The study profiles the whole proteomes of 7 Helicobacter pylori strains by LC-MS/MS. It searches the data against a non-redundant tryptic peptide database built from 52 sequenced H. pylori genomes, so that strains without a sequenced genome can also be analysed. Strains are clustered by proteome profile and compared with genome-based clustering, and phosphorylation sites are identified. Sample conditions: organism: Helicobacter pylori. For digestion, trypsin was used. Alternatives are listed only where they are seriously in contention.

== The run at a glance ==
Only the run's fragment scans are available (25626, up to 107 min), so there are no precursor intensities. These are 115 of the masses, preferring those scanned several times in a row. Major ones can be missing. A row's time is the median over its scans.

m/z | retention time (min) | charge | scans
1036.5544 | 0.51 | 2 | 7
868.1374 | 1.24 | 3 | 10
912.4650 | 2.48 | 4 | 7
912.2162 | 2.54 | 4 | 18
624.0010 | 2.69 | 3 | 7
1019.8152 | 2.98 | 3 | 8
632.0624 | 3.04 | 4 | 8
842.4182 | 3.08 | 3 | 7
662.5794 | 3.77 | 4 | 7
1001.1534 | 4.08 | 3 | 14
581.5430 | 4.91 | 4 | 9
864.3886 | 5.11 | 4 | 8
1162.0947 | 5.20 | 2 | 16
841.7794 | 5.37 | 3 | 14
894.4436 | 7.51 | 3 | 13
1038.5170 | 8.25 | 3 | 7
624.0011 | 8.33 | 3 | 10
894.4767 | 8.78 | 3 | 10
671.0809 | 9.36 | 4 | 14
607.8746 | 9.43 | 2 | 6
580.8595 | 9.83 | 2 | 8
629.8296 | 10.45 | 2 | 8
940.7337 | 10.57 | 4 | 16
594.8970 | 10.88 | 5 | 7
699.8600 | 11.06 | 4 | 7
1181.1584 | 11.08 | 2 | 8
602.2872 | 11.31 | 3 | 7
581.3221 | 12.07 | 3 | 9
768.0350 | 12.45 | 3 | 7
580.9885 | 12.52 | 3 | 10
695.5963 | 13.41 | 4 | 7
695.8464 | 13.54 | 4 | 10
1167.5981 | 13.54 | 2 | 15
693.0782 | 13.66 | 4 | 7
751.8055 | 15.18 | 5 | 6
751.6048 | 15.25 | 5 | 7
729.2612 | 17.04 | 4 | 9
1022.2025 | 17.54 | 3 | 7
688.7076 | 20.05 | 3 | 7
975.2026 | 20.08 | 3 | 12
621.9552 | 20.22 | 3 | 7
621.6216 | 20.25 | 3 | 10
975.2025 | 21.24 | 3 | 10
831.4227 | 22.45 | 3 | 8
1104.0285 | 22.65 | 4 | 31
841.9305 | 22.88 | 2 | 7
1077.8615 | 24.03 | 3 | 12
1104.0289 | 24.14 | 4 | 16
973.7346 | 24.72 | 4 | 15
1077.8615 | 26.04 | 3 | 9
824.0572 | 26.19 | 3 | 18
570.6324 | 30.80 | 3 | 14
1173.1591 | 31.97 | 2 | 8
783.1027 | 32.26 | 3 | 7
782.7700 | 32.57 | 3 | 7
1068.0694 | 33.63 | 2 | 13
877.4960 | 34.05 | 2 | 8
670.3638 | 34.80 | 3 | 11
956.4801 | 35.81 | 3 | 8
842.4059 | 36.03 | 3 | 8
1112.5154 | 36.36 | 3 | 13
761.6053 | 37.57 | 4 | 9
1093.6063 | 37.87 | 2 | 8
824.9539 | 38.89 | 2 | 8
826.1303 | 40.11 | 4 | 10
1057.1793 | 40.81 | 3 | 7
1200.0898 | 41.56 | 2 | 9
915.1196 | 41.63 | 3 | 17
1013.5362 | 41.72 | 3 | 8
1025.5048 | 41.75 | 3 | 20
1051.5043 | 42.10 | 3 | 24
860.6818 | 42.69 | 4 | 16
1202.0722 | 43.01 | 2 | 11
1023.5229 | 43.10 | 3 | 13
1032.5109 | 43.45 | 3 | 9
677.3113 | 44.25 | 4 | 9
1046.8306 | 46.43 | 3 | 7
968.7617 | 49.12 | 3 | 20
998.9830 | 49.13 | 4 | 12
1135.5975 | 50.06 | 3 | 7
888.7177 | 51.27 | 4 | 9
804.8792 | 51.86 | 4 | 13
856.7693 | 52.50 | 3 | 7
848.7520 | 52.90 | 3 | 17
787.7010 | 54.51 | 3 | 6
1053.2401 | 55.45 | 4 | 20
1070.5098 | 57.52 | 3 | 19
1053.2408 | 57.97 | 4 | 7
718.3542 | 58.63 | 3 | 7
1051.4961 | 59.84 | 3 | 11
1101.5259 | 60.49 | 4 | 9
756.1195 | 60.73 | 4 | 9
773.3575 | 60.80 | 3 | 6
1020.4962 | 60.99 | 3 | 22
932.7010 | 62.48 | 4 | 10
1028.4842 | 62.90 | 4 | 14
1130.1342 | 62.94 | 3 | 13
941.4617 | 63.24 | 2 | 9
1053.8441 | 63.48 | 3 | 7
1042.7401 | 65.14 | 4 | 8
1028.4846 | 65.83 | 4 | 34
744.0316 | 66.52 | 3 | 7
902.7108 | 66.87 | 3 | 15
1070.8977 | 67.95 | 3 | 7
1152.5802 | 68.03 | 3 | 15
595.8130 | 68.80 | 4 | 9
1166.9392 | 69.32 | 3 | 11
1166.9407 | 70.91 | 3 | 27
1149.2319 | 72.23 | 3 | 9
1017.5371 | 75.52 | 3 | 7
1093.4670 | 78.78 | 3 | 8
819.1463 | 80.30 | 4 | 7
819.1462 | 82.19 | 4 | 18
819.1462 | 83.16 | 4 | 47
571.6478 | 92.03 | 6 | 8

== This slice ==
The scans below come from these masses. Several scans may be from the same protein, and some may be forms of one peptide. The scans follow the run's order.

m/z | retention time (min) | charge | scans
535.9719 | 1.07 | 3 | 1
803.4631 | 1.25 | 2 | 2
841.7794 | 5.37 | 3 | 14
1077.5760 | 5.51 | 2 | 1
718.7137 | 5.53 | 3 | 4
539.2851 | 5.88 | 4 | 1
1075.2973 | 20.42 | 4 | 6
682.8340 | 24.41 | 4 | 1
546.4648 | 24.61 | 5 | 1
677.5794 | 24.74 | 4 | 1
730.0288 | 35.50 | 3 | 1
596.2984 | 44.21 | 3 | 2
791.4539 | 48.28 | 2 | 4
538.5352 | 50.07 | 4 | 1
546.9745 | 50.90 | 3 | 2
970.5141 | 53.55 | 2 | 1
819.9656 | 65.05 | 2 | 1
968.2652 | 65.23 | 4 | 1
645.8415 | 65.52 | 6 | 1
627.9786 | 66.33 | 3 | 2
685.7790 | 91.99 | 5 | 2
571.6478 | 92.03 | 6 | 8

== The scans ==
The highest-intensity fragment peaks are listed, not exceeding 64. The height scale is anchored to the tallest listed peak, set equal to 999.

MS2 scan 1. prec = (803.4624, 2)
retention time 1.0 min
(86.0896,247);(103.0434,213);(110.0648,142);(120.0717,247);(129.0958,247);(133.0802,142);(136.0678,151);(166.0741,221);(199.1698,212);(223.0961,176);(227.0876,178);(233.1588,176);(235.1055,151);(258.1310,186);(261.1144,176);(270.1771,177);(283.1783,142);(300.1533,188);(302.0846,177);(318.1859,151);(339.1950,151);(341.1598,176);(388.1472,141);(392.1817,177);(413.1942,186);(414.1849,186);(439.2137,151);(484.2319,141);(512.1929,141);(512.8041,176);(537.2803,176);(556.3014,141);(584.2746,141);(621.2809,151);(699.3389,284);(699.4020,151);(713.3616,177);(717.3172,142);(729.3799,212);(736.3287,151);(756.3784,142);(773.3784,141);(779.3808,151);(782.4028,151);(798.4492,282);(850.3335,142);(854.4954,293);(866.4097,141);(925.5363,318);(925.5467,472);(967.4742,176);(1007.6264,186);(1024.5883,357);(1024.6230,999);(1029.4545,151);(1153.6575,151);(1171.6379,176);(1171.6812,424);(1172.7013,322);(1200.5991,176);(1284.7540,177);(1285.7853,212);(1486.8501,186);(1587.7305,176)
Candidate: LLSKPESVAVFIVGF
Probability: 90%
Next best: none
Protein: HaeIII family restriction endonuclease (HGK51_04155, A0ABD7CDD4)
Fragment annotation:
b_11: 1171.6812
b_10: 1024.5883
b_9: 925.5363
b_8: 854.4954
b_12: 1284.7540
b_10++: 512.8041
b_11-H2O: 1153.6575

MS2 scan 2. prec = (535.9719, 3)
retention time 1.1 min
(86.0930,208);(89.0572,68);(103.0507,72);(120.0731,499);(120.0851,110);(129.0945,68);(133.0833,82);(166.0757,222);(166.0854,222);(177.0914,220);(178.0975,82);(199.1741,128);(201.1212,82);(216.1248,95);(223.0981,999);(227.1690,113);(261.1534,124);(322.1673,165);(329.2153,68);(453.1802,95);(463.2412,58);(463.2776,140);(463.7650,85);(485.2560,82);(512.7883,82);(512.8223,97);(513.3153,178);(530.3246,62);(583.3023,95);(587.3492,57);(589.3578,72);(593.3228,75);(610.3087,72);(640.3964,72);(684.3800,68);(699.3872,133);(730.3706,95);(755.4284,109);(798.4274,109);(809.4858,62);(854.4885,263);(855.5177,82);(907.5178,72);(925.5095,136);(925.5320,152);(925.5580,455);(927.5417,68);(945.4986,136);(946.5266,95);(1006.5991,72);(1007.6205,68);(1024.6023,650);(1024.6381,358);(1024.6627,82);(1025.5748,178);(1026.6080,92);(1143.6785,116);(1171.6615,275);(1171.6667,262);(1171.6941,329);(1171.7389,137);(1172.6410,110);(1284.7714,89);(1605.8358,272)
Same neutral mass as scan 1, in a different charge state and at about the same time. Recurring here: that scan's b_8, b_9, b_10 and b_11.
Candidate: LLSKPESVAVFIVGF
Probability: 99%
Next best: none
Protein: HaeIII family restriction endonuclease (HGK51_04155, A0ABD7CDD4)
Fragment annotation:
b_10: 1024.6023
b_8: 854.4885
b_11: 1171.6667
y_1: 166.0854
b_9: 925.5320
a_11: 1143.6785
b_7: 755.4284
b_9-H2O: 907.5178
b_10-H2O: 1006.5991
internal LSK: 329.2153

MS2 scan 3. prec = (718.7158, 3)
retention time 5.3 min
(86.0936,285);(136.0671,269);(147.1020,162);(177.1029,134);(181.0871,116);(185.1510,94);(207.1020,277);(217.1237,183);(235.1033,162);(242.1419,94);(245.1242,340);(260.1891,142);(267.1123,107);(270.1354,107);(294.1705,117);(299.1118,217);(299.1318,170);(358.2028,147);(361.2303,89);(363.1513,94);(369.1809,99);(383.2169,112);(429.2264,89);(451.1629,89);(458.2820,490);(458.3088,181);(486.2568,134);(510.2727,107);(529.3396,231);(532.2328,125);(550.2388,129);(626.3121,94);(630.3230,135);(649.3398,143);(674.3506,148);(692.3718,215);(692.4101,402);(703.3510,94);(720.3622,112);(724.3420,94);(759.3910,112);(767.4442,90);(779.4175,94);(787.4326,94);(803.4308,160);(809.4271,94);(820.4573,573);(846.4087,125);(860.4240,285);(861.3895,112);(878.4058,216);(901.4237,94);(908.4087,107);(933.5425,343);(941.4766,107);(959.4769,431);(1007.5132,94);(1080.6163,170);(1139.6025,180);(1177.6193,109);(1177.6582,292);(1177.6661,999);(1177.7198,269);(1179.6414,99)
Candidate: AYTDVLNTVPFIQYAPTIK
Probability: 90%
Next best: none
Protein: a variant or close relative of TonB-dependent receptor family protein (F7218_04630, A0A7K1P0Z6)
Fragment annotation:
y_7: 820.4573
b_9-H2O: 959.4769
y_6: 692.4101
y_8: 933.5425
y_10: 1177.6582
immonium L/I: 86.0936
b_8-H2O: 860.4240
y_5: 529.3396
y_9: 1080.6163
b_2: 235.1033
y_7-NH3: 803.4308
internal PFIQY: 649.3398
b_5-H2O: 532.2328
b_8-NH3: 861.3895

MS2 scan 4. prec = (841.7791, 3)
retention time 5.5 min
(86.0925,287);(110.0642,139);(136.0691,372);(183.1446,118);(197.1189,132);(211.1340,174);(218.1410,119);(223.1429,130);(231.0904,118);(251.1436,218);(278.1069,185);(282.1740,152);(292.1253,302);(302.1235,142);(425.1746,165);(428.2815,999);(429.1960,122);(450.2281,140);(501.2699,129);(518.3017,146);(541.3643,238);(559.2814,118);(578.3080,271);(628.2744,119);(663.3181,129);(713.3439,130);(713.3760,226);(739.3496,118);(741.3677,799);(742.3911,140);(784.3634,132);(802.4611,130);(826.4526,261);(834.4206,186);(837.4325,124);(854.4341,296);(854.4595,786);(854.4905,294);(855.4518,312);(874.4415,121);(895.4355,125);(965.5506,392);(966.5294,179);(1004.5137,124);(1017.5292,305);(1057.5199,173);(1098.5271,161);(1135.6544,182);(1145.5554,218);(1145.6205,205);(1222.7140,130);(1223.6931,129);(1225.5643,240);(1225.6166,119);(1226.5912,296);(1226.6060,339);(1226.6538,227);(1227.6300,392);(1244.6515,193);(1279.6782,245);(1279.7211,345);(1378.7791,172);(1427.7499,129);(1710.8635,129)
Candidate: HLAQAGYIYQVGSGIYNFLPLAK
Probability: 90%
Next best: none
Protein: Proline--tRNA ligase (proS, A0A496JFF8)
Fragment annotation:
y_4: 428.2815
b_7: 741.3677
b_8: 854.4595
y_8: 965.5506
b_11-NH3: 1227.6300
y_12: 1279.7211
b_9: 1017.5292
b_6: 578.3080
y_15-H2O++: 826.4526
y_5: 541.3643
b_11-H2O: 1226.6538
a_7: 713.3760
b_10: 1145.5554
b_11: 1244.6515
y_10: 1135.6544
y_13: 1378.7791
b_8-NH3: 837.4325

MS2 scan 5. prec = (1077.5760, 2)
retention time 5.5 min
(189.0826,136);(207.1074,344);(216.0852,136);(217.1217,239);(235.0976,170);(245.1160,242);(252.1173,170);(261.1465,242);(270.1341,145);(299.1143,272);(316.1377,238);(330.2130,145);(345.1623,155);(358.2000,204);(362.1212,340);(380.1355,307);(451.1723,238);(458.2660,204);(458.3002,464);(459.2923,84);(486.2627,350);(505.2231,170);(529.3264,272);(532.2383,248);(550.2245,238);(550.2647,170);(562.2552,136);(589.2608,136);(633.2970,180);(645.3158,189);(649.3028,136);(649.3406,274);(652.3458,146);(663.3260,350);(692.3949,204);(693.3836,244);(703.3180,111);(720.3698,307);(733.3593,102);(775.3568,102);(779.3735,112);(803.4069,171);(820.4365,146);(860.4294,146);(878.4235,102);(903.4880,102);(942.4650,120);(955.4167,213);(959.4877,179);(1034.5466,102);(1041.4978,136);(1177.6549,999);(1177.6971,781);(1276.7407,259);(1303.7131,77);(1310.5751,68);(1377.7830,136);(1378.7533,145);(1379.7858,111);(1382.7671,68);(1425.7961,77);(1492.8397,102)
Same neutral mass as scan 3, at another charge and at about the same time. Recurring here: that scan's y_5, y_6 and y_10.
Candidate: AYTDVLNTVPFIQYAPTIK
Probability: 90%
Next best: none
Protein: a variant or close relative of TonB-dependent receptor family protein (F7218_04630, A0A7K1P0Z6)
Fragment annotation:
y_10: 1177.6549
y_4: 458.3002
b_6: 663.3260
internal PFIQYA: 720.3698
y_5: 529.3264
y_11: 1276.7407
b_5-H2O: 532.2383
y_6: 692.3949
b_6-H2O: 645.3158
b_9-H2O: 959.4877
b_8-H2O: 860.4294
y_12: 1377.7830
b_8: 878.4235

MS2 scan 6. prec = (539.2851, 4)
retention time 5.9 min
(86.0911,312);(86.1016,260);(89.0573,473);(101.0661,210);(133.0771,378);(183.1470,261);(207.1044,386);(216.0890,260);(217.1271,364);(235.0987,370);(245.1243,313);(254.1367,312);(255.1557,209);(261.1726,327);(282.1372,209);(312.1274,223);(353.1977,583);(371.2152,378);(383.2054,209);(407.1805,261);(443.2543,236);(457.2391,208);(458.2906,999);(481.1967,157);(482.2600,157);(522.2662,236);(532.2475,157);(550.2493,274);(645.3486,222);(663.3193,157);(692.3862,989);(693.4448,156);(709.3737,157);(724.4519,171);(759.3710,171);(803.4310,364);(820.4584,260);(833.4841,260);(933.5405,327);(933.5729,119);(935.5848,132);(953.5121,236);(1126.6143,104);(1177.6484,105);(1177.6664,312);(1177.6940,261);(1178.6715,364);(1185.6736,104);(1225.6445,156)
The same neutral mass as scan 3, in a different charge state. Shared peaks include scan 3's y_7, y_8 and y_10.
Candidate: AYTDVLNTVPFIQYAPTIK
Probability: 90%
Next best: none
Protein: a variant or close relative of TonB-dependent receptor family protein (F7218_04630, A0A7K1P0Z6)
Fragment annotation:
y_4: 458.2906
y_6: 692.3862
y_7-NH3: 803.4310
y_10 13C: 1178.6715
y_8: 933.5405
y_10: 1177.6664
b_5: 550.2493
y_7: 820.4584
b_7-H2O: 759.3710
b_5-H2O: 532.2475

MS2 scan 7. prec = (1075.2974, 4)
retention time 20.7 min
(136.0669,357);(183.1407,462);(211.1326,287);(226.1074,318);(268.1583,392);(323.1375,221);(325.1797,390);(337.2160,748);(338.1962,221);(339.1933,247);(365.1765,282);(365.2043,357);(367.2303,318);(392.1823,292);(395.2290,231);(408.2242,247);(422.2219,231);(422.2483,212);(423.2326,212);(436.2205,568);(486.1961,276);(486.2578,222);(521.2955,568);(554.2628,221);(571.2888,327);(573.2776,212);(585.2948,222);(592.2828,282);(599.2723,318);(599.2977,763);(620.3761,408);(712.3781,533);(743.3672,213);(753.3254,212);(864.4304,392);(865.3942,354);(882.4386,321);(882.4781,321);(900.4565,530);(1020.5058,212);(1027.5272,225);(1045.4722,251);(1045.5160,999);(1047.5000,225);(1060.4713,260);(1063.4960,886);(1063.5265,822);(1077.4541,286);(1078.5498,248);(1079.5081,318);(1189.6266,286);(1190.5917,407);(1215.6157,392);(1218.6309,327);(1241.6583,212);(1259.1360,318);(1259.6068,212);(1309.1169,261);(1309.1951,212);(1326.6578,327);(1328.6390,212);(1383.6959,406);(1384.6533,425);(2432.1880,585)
Candidate: IGGHAYLSTYPGPIGVVVSPQLFGLNNYGHIPNLC[Carbamidomethyl]SLC[Carbamidomethyl]GR
Probability: 60%
Next best: none of these (confidence 40%)
Protein: Iron-sulfur cluster-binding protein (F7218_07615, A0A7K1P1Y3), if the peptide is right
Fragment annotation:
b_10-H2O: 1045.5160
b_10: 1063.5265
b_6: 599.2977
b_7: 712.3781
b_9: 900.4565
y_21++: 1215.6157
y_7: 865.3942
y_11: 1326.6578
b_9-H2O: 882.4386
b_18-H2O++: 882.4781
y_5: 592.2828
y_14+++: 554.2628

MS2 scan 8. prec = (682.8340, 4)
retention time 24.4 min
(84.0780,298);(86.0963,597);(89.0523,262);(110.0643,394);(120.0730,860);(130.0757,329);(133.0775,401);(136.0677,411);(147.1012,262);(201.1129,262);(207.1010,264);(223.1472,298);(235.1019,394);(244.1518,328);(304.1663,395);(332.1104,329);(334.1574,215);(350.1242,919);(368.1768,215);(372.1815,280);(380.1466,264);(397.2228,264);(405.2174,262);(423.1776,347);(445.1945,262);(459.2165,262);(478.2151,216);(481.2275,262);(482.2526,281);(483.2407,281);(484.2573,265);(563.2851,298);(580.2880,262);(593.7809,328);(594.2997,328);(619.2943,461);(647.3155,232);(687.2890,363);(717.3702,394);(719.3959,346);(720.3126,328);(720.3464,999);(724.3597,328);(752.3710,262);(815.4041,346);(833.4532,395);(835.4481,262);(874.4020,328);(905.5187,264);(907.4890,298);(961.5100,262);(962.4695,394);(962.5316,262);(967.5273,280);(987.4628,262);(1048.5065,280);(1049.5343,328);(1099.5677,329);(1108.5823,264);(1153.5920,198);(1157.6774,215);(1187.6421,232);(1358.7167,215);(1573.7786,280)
Candidate: FSDIKGTWNHIAYSFGALTHGMFK
Probability: 90%
Next best: none
Protein: a variant or close relative of Glutamine synthetase (glnA, P94845)
Fragment annotation:
y_6: 720.3464
immonium L/I: 86.0963
y_5: 619.2943
y_7: 833.4532
b_10++: 593.7809
y_4: 482.2526
y_10: 1108.5823
y_9: 961.5100

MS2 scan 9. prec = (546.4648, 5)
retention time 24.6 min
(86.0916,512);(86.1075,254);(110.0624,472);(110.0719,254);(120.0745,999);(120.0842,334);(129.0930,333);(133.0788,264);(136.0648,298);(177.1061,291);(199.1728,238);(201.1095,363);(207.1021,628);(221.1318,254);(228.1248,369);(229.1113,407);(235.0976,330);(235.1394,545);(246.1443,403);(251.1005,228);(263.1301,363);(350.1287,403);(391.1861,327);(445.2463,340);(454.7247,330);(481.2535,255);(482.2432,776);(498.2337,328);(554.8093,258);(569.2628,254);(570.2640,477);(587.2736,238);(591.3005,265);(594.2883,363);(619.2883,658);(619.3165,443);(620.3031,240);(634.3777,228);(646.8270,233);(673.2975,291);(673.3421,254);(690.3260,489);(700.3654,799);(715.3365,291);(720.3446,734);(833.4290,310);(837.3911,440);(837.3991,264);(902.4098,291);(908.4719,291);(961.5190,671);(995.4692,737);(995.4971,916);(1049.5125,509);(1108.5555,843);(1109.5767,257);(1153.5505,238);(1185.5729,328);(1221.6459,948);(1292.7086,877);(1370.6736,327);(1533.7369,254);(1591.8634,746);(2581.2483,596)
The same neutral mass as scan 8, in a different charge state and at about the same time. Recurring here: that scan's y_4, y_5 and y_6.
Candidate: FSDIKGTWNHIAYSFGALTHGMFK
Probability: 99%
Next best: none
Protein: a variant or close relative of Glutamine synthetase (glnA, P94845)
Fragment annotation:
y_10: 1108.5555
y_4: 482.2432
y_6: 720.3446
y_5: 619.2883
y_5+++: 207.1021
y_23: 2581.2483
b_9: 1049.5125
b_3: 350.1287
b_12: 1370.6736
y_7: 833.4290
y_13++: 715.3365
b_5: 591.3005
y_9++: 481.2535
immonium H: 110.0719
b_13: 1533.7369

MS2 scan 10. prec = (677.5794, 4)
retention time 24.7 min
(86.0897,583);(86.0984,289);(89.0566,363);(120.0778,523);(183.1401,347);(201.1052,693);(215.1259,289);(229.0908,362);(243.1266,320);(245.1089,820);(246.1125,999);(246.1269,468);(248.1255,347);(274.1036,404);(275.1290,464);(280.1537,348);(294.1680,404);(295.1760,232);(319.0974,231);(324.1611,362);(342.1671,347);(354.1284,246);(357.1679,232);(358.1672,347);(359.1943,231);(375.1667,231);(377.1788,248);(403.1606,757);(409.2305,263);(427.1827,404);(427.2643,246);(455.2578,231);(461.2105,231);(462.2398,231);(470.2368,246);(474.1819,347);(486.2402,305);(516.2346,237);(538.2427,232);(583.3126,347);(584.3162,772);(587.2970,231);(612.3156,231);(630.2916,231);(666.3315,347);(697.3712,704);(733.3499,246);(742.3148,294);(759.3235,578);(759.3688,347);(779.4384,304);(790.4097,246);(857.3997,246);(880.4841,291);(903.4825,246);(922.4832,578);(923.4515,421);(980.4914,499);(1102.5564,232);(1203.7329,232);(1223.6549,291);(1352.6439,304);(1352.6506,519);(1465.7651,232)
Candidate: C[Carbamidomethyl]IELNEPIC[Carbamidomethyl]ILEDDITLKEDFK
Probability: 90%
Next best: none
Protein: Lipooligosaccharide 5G8 epitope biosynthesis-associated protein (Lex2B) (BIZ48_03705, A0A1Q9J9I2) (or a close relative)
Fragment annotation:
b_3: 403.1606
b_6: 759.3235
y_11: 1352.6506
a_2: 246.1269
y_7+++: 294.1680
y_6: 779.4384
b_6-NH3: 742.3148
y_7: 880.4841
immonium L/I: 86.0984
y_4: 538.2427
y_12: 1465.7651
a_3: 375.1667
y_10++: 612.3156
b_5: 630.2916

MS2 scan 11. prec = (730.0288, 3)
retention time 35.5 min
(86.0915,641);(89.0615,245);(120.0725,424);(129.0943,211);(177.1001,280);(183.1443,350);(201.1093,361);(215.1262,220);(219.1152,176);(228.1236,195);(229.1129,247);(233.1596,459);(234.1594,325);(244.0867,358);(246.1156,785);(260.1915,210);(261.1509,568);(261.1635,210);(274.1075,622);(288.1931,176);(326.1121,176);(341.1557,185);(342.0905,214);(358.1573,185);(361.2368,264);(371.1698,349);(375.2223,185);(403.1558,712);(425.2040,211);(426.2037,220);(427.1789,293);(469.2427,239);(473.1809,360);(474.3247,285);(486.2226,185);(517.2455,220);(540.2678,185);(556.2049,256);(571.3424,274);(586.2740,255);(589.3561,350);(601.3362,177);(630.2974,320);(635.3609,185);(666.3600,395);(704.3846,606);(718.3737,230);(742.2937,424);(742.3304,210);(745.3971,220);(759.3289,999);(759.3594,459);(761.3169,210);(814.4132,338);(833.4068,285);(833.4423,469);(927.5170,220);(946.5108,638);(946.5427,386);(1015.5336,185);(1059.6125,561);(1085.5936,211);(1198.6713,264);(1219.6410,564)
Candidate: C[Carbamidomethyl]IELNEPIC[Carbamidomethyl]ILEDDITLK
Probability: 90%
Next best: none
Protein: Lipooligosaccharide 5G8 epitope biosynthesis-associated protein (Lex2B) (BIZ48_03705, A0A1Q9J9I2)
Fragment annotation:
b_6: 759.3289
y_8: 946.5108
y_6: 704.3846
y_10: 1219.6410
y_9: 1059.6125
b_6-NH3: 742.2937
y_5: 589.3561
b_5: 630.2974
y_4: 474.3247
y_5-H2O: 571.3424
internal ELNE: 486.2226

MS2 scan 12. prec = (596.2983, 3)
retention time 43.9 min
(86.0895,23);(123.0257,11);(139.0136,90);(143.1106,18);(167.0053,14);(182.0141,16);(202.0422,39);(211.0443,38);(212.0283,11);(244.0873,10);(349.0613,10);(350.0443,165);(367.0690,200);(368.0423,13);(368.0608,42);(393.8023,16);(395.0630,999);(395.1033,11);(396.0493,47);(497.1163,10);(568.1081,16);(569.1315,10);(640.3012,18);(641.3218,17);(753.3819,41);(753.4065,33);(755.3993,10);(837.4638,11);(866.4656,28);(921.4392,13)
Candidate: GILN[Deamidated]GTSNYILSQMFK
Probability: 45%
Next best: GILNGTSN[Deamidated]YILSQMFK (confidence 10%); none of these (confidence 45%)
Protein: Homoserine dehydrogenase (hom, Q9ZL20), if the peptide is right
Fragment annotation (first sequence):
y_6: 753.4065
y_7: 866.4656
y_5: 640.3012
b_9: 921.4392

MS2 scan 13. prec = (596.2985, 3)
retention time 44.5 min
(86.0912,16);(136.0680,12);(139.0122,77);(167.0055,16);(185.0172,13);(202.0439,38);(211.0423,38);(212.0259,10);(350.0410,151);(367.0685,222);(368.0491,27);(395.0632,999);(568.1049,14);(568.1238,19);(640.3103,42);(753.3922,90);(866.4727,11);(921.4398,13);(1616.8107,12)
Candidate: GILN[Deamidated]GTSNYILSQMFK
Probability: 75%
Next best: GILNGTSN[Deamidated]YILSQMFK (confidence 15%); none of these (confidence 10%)
Protein: Homoserine dehydrogenase (hom, Q9ZL20)
Fragment annotation (first sequence):
y_6: 753.3922
y_5: 640.3103
b_9: 921.4398
y_14: 1616.8107
y_7: 866.4727

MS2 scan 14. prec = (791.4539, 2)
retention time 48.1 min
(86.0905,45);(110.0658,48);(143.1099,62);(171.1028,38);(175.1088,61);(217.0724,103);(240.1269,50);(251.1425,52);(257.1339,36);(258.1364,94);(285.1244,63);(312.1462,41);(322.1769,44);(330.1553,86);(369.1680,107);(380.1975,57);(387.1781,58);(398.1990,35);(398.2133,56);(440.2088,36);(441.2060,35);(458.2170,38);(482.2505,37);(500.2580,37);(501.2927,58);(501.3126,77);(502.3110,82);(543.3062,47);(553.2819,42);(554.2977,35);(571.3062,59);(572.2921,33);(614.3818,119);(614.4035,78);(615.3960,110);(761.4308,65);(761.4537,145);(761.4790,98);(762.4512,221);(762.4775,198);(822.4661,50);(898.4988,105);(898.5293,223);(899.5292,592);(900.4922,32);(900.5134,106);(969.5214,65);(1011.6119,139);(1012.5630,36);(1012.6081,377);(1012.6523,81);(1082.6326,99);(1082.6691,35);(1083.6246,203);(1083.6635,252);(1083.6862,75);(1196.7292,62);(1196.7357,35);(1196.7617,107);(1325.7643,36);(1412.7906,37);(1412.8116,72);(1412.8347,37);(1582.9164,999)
Candidate: GLSELALHFLGGVLR
Probability: 90%
Next best: none
Protein: a variant or close relative of Glutamine synthetase (glnA, P94845)
Fragment annotation:
y_8: 898.5293
y_9: 1011.6119
y_10: 1082.6326
y_7: 761.4790
y_6: 614.4035
y_5: 501.3126
b_6: 571.3062

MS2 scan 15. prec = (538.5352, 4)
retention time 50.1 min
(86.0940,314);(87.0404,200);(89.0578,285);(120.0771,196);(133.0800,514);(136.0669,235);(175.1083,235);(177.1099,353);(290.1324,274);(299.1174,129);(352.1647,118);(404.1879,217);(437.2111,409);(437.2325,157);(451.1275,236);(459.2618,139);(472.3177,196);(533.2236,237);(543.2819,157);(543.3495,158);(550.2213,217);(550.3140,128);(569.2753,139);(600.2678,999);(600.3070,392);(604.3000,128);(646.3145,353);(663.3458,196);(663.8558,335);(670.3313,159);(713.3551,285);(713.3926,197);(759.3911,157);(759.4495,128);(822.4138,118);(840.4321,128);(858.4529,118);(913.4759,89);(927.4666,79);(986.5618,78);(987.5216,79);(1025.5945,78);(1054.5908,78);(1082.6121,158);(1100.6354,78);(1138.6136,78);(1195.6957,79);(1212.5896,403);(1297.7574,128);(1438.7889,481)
Candidate: DKLGEIGDIRDILIYFDR
Probability: 90%
Next best: none
Protein: HaeIII family restriction endonuclease (HGK51_04155, A0ABD7CDD4)
Fragment annotation:
y_4: 600.2678
b_13: 1438.7889
y_3: 437.2111
b_11: 1212.5896
immonium L/I: 86.0940
y_5: 713.3551
b_7: 713.3926
immonium F: 120.0771
b_12++: 663.3458
b_5: 543.2819

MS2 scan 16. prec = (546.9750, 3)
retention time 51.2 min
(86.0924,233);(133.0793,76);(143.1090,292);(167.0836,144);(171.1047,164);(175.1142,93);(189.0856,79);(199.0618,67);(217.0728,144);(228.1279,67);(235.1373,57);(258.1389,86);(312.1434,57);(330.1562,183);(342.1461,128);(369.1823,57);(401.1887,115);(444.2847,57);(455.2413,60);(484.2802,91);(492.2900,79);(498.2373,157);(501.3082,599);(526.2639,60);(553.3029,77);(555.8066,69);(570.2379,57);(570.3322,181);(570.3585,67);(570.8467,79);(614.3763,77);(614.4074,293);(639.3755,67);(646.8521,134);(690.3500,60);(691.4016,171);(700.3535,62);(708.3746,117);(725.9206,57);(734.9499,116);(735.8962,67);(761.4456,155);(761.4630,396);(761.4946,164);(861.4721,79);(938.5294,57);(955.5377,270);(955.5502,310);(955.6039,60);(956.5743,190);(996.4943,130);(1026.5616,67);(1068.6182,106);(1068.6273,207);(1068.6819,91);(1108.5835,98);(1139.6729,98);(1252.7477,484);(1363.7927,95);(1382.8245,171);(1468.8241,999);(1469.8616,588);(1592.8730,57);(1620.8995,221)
Against scan 14, this peptide measures about 57.01 Da heavier. Recurring here: that scan's y_5, y_6 and y_7. Shifted by that mass: that scan's y_8 to 955.5502, y_9 to 1068.6273.
Candidate: GLSELALH[Carbamidomethyl]FLGGVLR
Probability: 90%
Next best: none
Protein: a variant or close relative of Glutamine synthetase (glnA, P94845)
Fragment annotation:
y_13: 1468.8241
y_5: 501.3082
y_11: 1252.7477
y_7: 761.4630
y_8: 955.5502
y_6: 614.4074
y_9: 1068.6273
y_10++: 570.3322
y_12++: 691.4016
y_10: 1139.6729
y_12-H2O: 1363.7927
y_5-NH3: 484.2802
internal LALH[Carbamidomethyl]: 492.2900
b_6-H2O: 553.3029
internal LH[Carbamidomethyl]F: 455.2413
b_4-H2O: 369.1823
y_8-NH3: 938.5294
y_4: 444.2847
y_13-H2O++: 725.9206

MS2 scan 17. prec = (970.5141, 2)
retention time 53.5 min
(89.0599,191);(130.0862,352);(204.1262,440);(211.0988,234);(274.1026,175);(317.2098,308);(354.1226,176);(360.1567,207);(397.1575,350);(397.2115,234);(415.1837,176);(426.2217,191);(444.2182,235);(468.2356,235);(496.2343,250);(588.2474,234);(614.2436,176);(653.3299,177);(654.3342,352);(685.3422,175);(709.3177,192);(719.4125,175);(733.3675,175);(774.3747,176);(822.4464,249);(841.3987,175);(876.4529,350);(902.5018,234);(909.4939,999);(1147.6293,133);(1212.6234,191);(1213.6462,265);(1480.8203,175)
Candidate: no confident match

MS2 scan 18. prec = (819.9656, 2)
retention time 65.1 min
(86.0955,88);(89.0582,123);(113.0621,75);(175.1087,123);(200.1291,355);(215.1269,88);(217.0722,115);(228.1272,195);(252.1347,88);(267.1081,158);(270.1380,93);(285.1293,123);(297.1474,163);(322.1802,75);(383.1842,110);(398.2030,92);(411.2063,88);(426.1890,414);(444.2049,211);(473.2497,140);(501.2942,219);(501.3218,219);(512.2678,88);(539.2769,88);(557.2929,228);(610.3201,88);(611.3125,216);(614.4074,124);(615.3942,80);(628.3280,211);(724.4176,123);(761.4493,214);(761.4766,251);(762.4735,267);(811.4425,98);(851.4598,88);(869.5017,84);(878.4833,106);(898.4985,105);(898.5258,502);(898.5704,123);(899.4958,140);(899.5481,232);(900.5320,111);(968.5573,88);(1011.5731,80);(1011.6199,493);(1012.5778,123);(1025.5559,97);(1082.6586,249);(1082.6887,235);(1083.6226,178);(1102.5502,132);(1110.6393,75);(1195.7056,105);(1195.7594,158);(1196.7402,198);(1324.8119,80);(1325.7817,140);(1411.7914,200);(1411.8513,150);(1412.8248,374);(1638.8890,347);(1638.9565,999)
Compared with scan 14, this peptide measures about 57.02 Da heavier. The peaks in common include scan 14's y_5, y_6, y_7, y_8 and y_9. Shifted by that mass: scan 14's b_6 to 628.3280.
Candidate: [Carbamidomethyl]-GLSELALHFLGGVLR
Probability: 55%
Next best: GLSE[Carbamidomethyl]LALHFLGGVLR (confidence 10%); none of these (confidence 35%)
Protein: a variant or close relative of Glutamine synthetase (glnA, P94845), if the peptide is right
Fragment annotation (first sequence):
parent: 1638.9565
y_8: 898.5258
y_9: 1011.6199
y_7: 761.4766
y_10: 1082.6586
b_5: 557.2929
y_5: 501.3218
b_6: 628.3280
b_4: 444.2049
y_13: 1411.7914
y_11: 1195.7594
y_6: 614.4074
b_8: 878.4833
parent-NH3++: 811.4425
b_9: 1025.5559
immonium L/I: 86.0955
b_5-H2O: 539.2769
b_6-H2O: 610.3201
y_12: 1324.8119

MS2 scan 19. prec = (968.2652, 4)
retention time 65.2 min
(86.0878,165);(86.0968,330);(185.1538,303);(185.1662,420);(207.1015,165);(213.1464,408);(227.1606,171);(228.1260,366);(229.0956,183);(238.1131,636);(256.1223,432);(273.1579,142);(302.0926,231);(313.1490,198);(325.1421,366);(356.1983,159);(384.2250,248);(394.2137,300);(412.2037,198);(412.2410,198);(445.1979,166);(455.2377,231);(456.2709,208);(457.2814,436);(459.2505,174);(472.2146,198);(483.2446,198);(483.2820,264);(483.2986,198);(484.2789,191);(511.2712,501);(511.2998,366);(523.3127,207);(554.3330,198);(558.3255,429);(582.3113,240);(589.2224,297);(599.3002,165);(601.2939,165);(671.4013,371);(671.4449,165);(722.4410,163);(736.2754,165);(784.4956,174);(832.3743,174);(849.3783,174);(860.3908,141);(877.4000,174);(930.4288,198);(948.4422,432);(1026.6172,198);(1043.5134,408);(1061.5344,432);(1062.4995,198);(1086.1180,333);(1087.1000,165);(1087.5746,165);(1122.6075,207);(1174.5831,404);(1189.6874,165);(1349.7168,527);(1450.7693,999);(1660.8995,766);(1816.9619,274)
Candidate: LVESFDDAAILNNLLAPSAVGVPITC[Carbamidomethyl]YQNIITGPRK
Probability: 90%
Next best: none
Protein: Iron-sulfur cluster-binding protein (F7218_07615, A0A7K1P1Y3)
Fragment annotation:
y_12: 1450.7693
y_14: 1660.8995
y_11: 1349.7168
y_4: 457.2814
b_9: 948.4422
b_10: 1061.5344
y_5: 558.3255
a_2: 185.1662
b_10-H2O: 1043.5134
b_11: 1174.5831
immonium L/I: 86.0968
y_16: 1816.9619
b_9-H2O: 930.4288
y_9: 1026.6172
y_7: 784.4956
b_8: 877.4000
y_10: 1189.6874
internal QNI: 356.1983

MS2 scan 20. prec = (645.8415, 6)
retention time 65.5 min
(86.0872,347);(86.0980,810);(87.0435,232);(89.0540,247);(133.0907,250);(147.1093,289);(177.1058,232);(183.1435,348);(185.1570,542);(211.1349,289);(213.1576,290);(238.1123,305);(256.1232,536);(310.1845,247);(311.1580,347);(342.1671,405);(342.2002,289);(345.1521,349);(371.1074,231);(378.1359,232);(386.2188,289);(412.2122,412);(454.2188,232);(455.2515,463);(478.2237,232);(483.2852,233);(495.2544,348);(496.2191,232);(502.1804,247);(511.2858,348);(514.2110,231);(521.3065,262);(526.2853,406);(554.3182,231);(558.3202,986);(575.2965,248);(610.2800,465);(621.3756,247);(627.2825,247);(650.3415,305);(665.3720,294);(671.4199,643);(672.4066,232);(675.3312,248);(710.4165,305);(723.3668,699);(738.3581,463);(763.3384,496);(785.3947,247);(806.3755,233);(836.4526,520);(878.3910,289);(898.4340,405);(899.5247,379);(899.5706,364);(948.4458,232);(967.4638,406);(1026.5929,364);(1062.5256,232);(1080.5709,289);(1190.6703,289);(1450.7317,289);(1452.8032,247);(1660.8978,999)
Candidate: LVESFDDAAILNNLLAPSAVGVPITC[Carbamidomethyl]YQNIITGPRK
Probability: 60%
Next best: none of these (confidence 40%)
Protein: Iron-sulfur cluster-binding protein (F7218_07615, A0A7K1P1Y3), if the peptide is right
Fragment annotation:
y_14: 1660.8978
immonium L/I: 86.0980
y_6: 671.4199
y_9: 1026.5929
b_2: 213.1576
y_1: 147.1093
b_3: 342.2002
y_12: 1450.7317
y_27-H2O++: 1452.8032
b_9: 948.4458

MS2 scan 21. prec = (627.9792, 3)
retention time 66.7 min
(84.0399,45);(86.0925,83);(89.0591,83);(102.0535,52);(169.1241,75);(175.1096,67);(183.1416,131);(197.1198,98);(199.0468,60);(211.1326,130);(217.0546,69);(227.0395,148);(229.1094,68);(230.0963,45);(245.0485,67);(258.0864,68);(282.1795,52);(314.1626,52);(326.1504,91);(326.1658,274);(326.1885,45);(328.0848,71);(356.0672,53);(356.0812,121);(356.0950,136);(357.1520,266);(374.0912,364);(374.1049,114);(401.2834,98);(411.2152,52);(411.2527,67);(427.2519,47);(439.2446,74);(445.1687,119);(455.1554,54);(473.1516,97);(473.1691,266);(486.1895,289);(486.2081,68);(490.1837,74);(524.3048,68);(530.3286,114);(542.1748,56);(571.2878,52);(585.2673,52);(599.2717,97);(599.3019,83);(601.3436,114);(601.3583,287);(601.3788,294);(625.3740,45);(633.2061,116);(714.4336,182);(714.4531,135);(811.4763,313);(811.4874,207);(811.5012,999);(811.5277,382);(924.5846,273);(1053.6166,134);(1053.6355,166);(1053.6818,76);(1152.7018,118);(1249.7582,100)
Candidate: C[Pyro-carbamidomethyl]TEVC[Carbamidomethyl]PVEIPLAELIR
Probability: 70%
Next best: none of these (confidence 30%)
Protein: Iron-sulfur cluster-binding protein (F7218_07615, A0A7K1P1Y3), if the peptide is right
Fragment annotation:
y_7: 811.5012
y_5: 601.3583
y_8: 924.5846
b_4: 473.1691
y_9: 1053.6355
b_3-H2O: 356.0950
y_6: 714.4531
y_10: 1152.7018
b_5: 633.2061
b_3: 374.1049
y_4: 530.3286
y_11: 1249.7582
y_3: 401.2834
internal PLAEL: 524.3048
b_4-H2O: 455.1554
immonium E: 102.0535
internal PLA: 282.1795
internal LAEL: 427.2519
y_11++: 625.3740

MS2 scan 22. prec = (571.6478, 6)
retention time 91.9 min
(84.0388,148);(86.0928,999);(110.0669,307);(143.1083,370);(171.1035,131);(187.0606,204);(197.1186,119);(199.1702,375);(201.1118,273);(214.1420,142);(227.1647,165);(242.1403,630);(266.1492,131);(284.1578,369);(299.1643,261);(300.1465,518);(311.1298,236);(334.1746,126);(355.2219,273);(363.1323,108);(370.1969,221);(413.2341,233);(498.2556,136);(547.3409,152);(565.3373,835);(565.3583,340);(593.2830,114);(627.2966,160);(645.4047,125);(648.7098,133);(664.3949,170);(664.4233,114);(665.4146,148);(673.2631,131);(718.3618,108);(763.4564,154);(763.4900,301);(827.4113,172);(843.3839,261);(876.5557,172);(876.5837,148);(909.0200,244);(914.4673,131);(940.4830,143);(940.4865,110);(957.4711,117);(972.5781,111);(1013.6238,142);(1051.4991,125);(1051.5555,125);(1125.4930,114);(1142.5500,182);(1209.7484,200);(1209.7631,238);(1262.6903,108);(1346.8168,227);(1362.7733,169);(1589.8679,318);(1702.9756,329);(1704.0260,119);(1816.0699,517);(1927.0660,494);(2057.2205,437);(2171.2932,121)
Candidate: GIQAQETDLGELIIQLINEHPVHIVVPAIHK
Probability: 90%
Next best: none
Protein: Iron-sulfur cluster-binding protein (F7218_07615, A0A7K1P1Y3)
Fragment annotation:
y_5: 565.3373
y_16: 1816.0699
y_17-NH3: 1927.0660
y_18: 2057.2205
y_15: 1702.9756
y_14: 1589.8679
y_7: 763.4900
b_8: 843.3839
y_12: 1346.8168
y_11: 1209.7484
b_11: 1142.5500
y_8: 876.5557
y_9: 1013.6238
y_17+++: 648.7098
internal PVHIVV: 645.4047
y_6: 664.4233
b_11-NH3: 1125.4930
y_17++: 972.5781

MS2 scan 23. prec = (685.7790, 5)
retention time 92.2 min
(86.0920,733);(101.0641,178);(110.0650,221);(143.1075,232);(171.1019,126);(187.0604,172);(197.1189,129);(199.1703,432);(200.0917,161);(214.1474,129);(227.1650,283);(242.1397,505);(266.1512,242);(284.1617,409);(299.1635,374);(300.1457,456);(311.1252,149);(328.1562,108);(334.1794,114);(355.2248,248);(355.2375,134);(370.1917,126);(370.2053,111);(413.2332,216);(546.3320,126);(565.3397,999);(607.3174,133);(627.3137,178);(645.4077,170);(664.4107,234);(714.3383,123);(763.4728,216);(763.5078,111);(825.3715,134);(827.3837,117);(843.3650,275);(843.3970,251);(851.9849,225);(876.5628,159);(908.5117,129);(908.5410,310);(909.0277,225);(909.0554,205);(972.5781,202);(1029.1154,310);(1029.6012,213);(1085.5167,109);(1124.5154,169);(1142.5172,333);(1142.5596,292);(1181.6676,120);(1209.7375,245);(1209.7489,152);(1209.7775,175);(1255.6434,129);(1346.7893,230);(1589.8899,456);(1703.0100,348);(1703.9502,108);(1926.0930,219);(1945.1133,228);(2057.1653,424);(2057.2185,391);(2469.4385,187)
Same neutral mass as scan 22, at another charge and at about the same time. The peaks in common include scan 22's y_6, y_7, y_8, y_11, y_12, y_14, y_17++ and y_18.
Candidate: GIQAQETDLGELIIQLINEHPVHIVVPAIHK
Probability: 99%
Next best: none
Protein: Iron-sulfur cluster-binding protein (F7218_07615, A0A7K1P1Y3)
Fragment annotation:
y_5: 565.3397
y_14: 1589.8899
y_18: 2057.2185
b_11: 1142.5172
y_16++: 908.5410
y_18++: 1029.1154
b_8: 843.3970
y_6: 664.4107
y_12: 1346.7893
y_15++: 851.9849
y_17-H2O: 1926.0930
y_7: 763.4728
y_17++: 972.5781
y_22: 2469.4385
b_6: 627.3137
internal PVHIVV: 645.4077
b_11-H2O: 1124.5154
y_8: 876.5628
y_11: 1209.7489
b_8-H2O: 825.3715
b_4: 370.2053

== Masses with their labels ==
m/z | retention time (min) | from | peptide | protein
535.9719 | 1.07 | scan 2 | LLSKPESVAVFIVGF | HaeIII family restriction endonuclease (A0ABD7CDD4)
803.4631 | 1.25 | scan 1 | LLSKPESVAVFIVGF | HaeIII family restriction endonuclease (A0ABD7CDD4)
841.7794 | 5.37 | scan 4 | HLAQAGYIYQVGSGIYNFLPLAK | proS
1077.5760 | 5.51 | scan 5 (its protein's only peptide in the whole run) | AYTDVLNTVPFIQYAPTIK | a variant or close relative of TonB-dependent receptor family protein (A0A7K1P0Z6) (rests on one peptide)
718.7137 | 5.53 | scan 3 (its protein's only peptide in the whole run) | AYTDVLNTVPFIQYAPTIK | a variant or close relative of TonB-dependent receptor family protein (A0A7K1P0Z6) (rests on one peptide)
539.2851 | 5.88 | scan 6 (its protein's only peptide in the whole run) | AYTDVLNTVPFIQYAPTIK | a variant or close relative of TonB-dependent receptor family protein (A0A7K1P0Z6) (rests on one peptide)
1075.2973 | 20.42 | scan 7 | IGGHAYLSTYPGPIGVVVSPQLFGLNNYGHIPNLC[Carbamidomethyl]SLC[Carbamidomethyl]GR (uncertain) | Iron-sulfur cluster-binding protein (A0A7K1P1Y3), if the peptide is right
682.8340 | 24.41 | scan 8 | FSDIKGTWNHIAYSFGALTHGMFK | a variant or close relative of glnA
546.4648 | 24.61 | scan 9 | FSDIKGTWNHIAYSFGALTHGMFK | a variant or close relative of glnA
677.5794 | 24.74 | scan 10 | C[Carbamidomethyl]IELNEPIC[Carbamidomethyl]ILEDDITLKEDFK | Lipooligosaccharide 5G8 epitope biosynthesis-associated protein (Lex2B) (A0A1Q9J9I2) (or a close relative)
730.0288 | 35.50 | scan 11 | C[Carbamidomethyl]IELNEPIC[Carbamidomethyl]ILEDDITLK | Lipooligosaccharide 5G8 epitope biosynthesis-associated protein (Lex2B) (A0A1Q9J9I2)
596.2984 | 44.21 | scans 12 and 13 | GILN[Deamidated]GTSNYILSQMFK (site uncertain) | hom
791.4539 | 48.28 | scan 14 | GLSELALHFLGGVLR | a variant or close relative of glnA
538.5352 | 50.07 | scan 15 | DKLGEIGDIRDILIYFDR | HaeIII family restriction endonuclease (A0ABD7CDD4)
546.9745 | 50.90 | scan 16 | GLSELALH[Carbamidomethyl]FLGGVLR | a variant or close relative of glnA
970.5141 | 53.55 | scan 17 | no label | -
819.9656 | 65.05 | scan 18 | [Carbamidomethyl]-GLSELALHFLGGVLR (uncertain) | a variant or close relative of glnA, if the peptide is right
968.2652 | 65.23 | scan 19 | LVESFDDAAILNNLLAPSAVGVPITC[Carbamidomethyl]YQNIITGPRK | Iron-sulfur cluster-binding protein (A0A7K1P1Y3)
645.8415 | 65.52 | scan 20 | LVESFDDAAILNNLLAPSAVGVPITC[Carbamidomethyl]YQNIITGPRK (uncertain) | Iron-sulfur cluster-binding protein (A0A7K1P1Y3), if the peptide is right
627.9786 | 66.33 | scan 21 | C[Pyro-carbamidomethyl]TEVC[Carbamidomethyl]PVEIPLAELIR (uncertain) | Iron-sulfur cluster-binding protein (A0A7K1P1Y3), if the peptide is right
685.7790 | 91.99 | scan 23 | GIQAQETDLGELIIQLINEHPVHIVVPAIHK | Iron-sulfur cluster-binding protein (A0A7K1P1Y3)
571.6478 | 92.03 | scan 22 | GIQAQETDLGELIIQLINEHPVHIVVPAIHK | Iron-sulfur cluster-binding protein (A0A7K1P1Y3)

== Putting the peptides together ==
- Scans 1, 2 and 15: 2 peptides of HaeIII family restriction endonuclease (HGK51_04155, A0ABD7CDD4). These scans cover residues 92-109 and 303-317 of its 317 residues.
- Scans 8, 9, 14 and 16: 2 peptides of Glutamine synthetase (glnA, P94845) or of its close relatives. Scan 18 may belong here too.
- Scans 10 and 11: 2 peptides of Lipooligosaccharide 5G8 epitope biosynthesis-associated protein (Lex2B) (BIZ48_03705, A0A1Q9J9I2). These scans cover residues 114-135 of its 273 residues. 1 of the peptides could also come from a close relative.
- Scans 19, 22 and 23: 2 peptides of Iron-sulfur cluster-binding protein (F7218_07615, A0A7K1P1Y3). These scans cover residues 131-161 and 245-280 of its 481 residues. Scans 7, 20 and 21 may belong here too.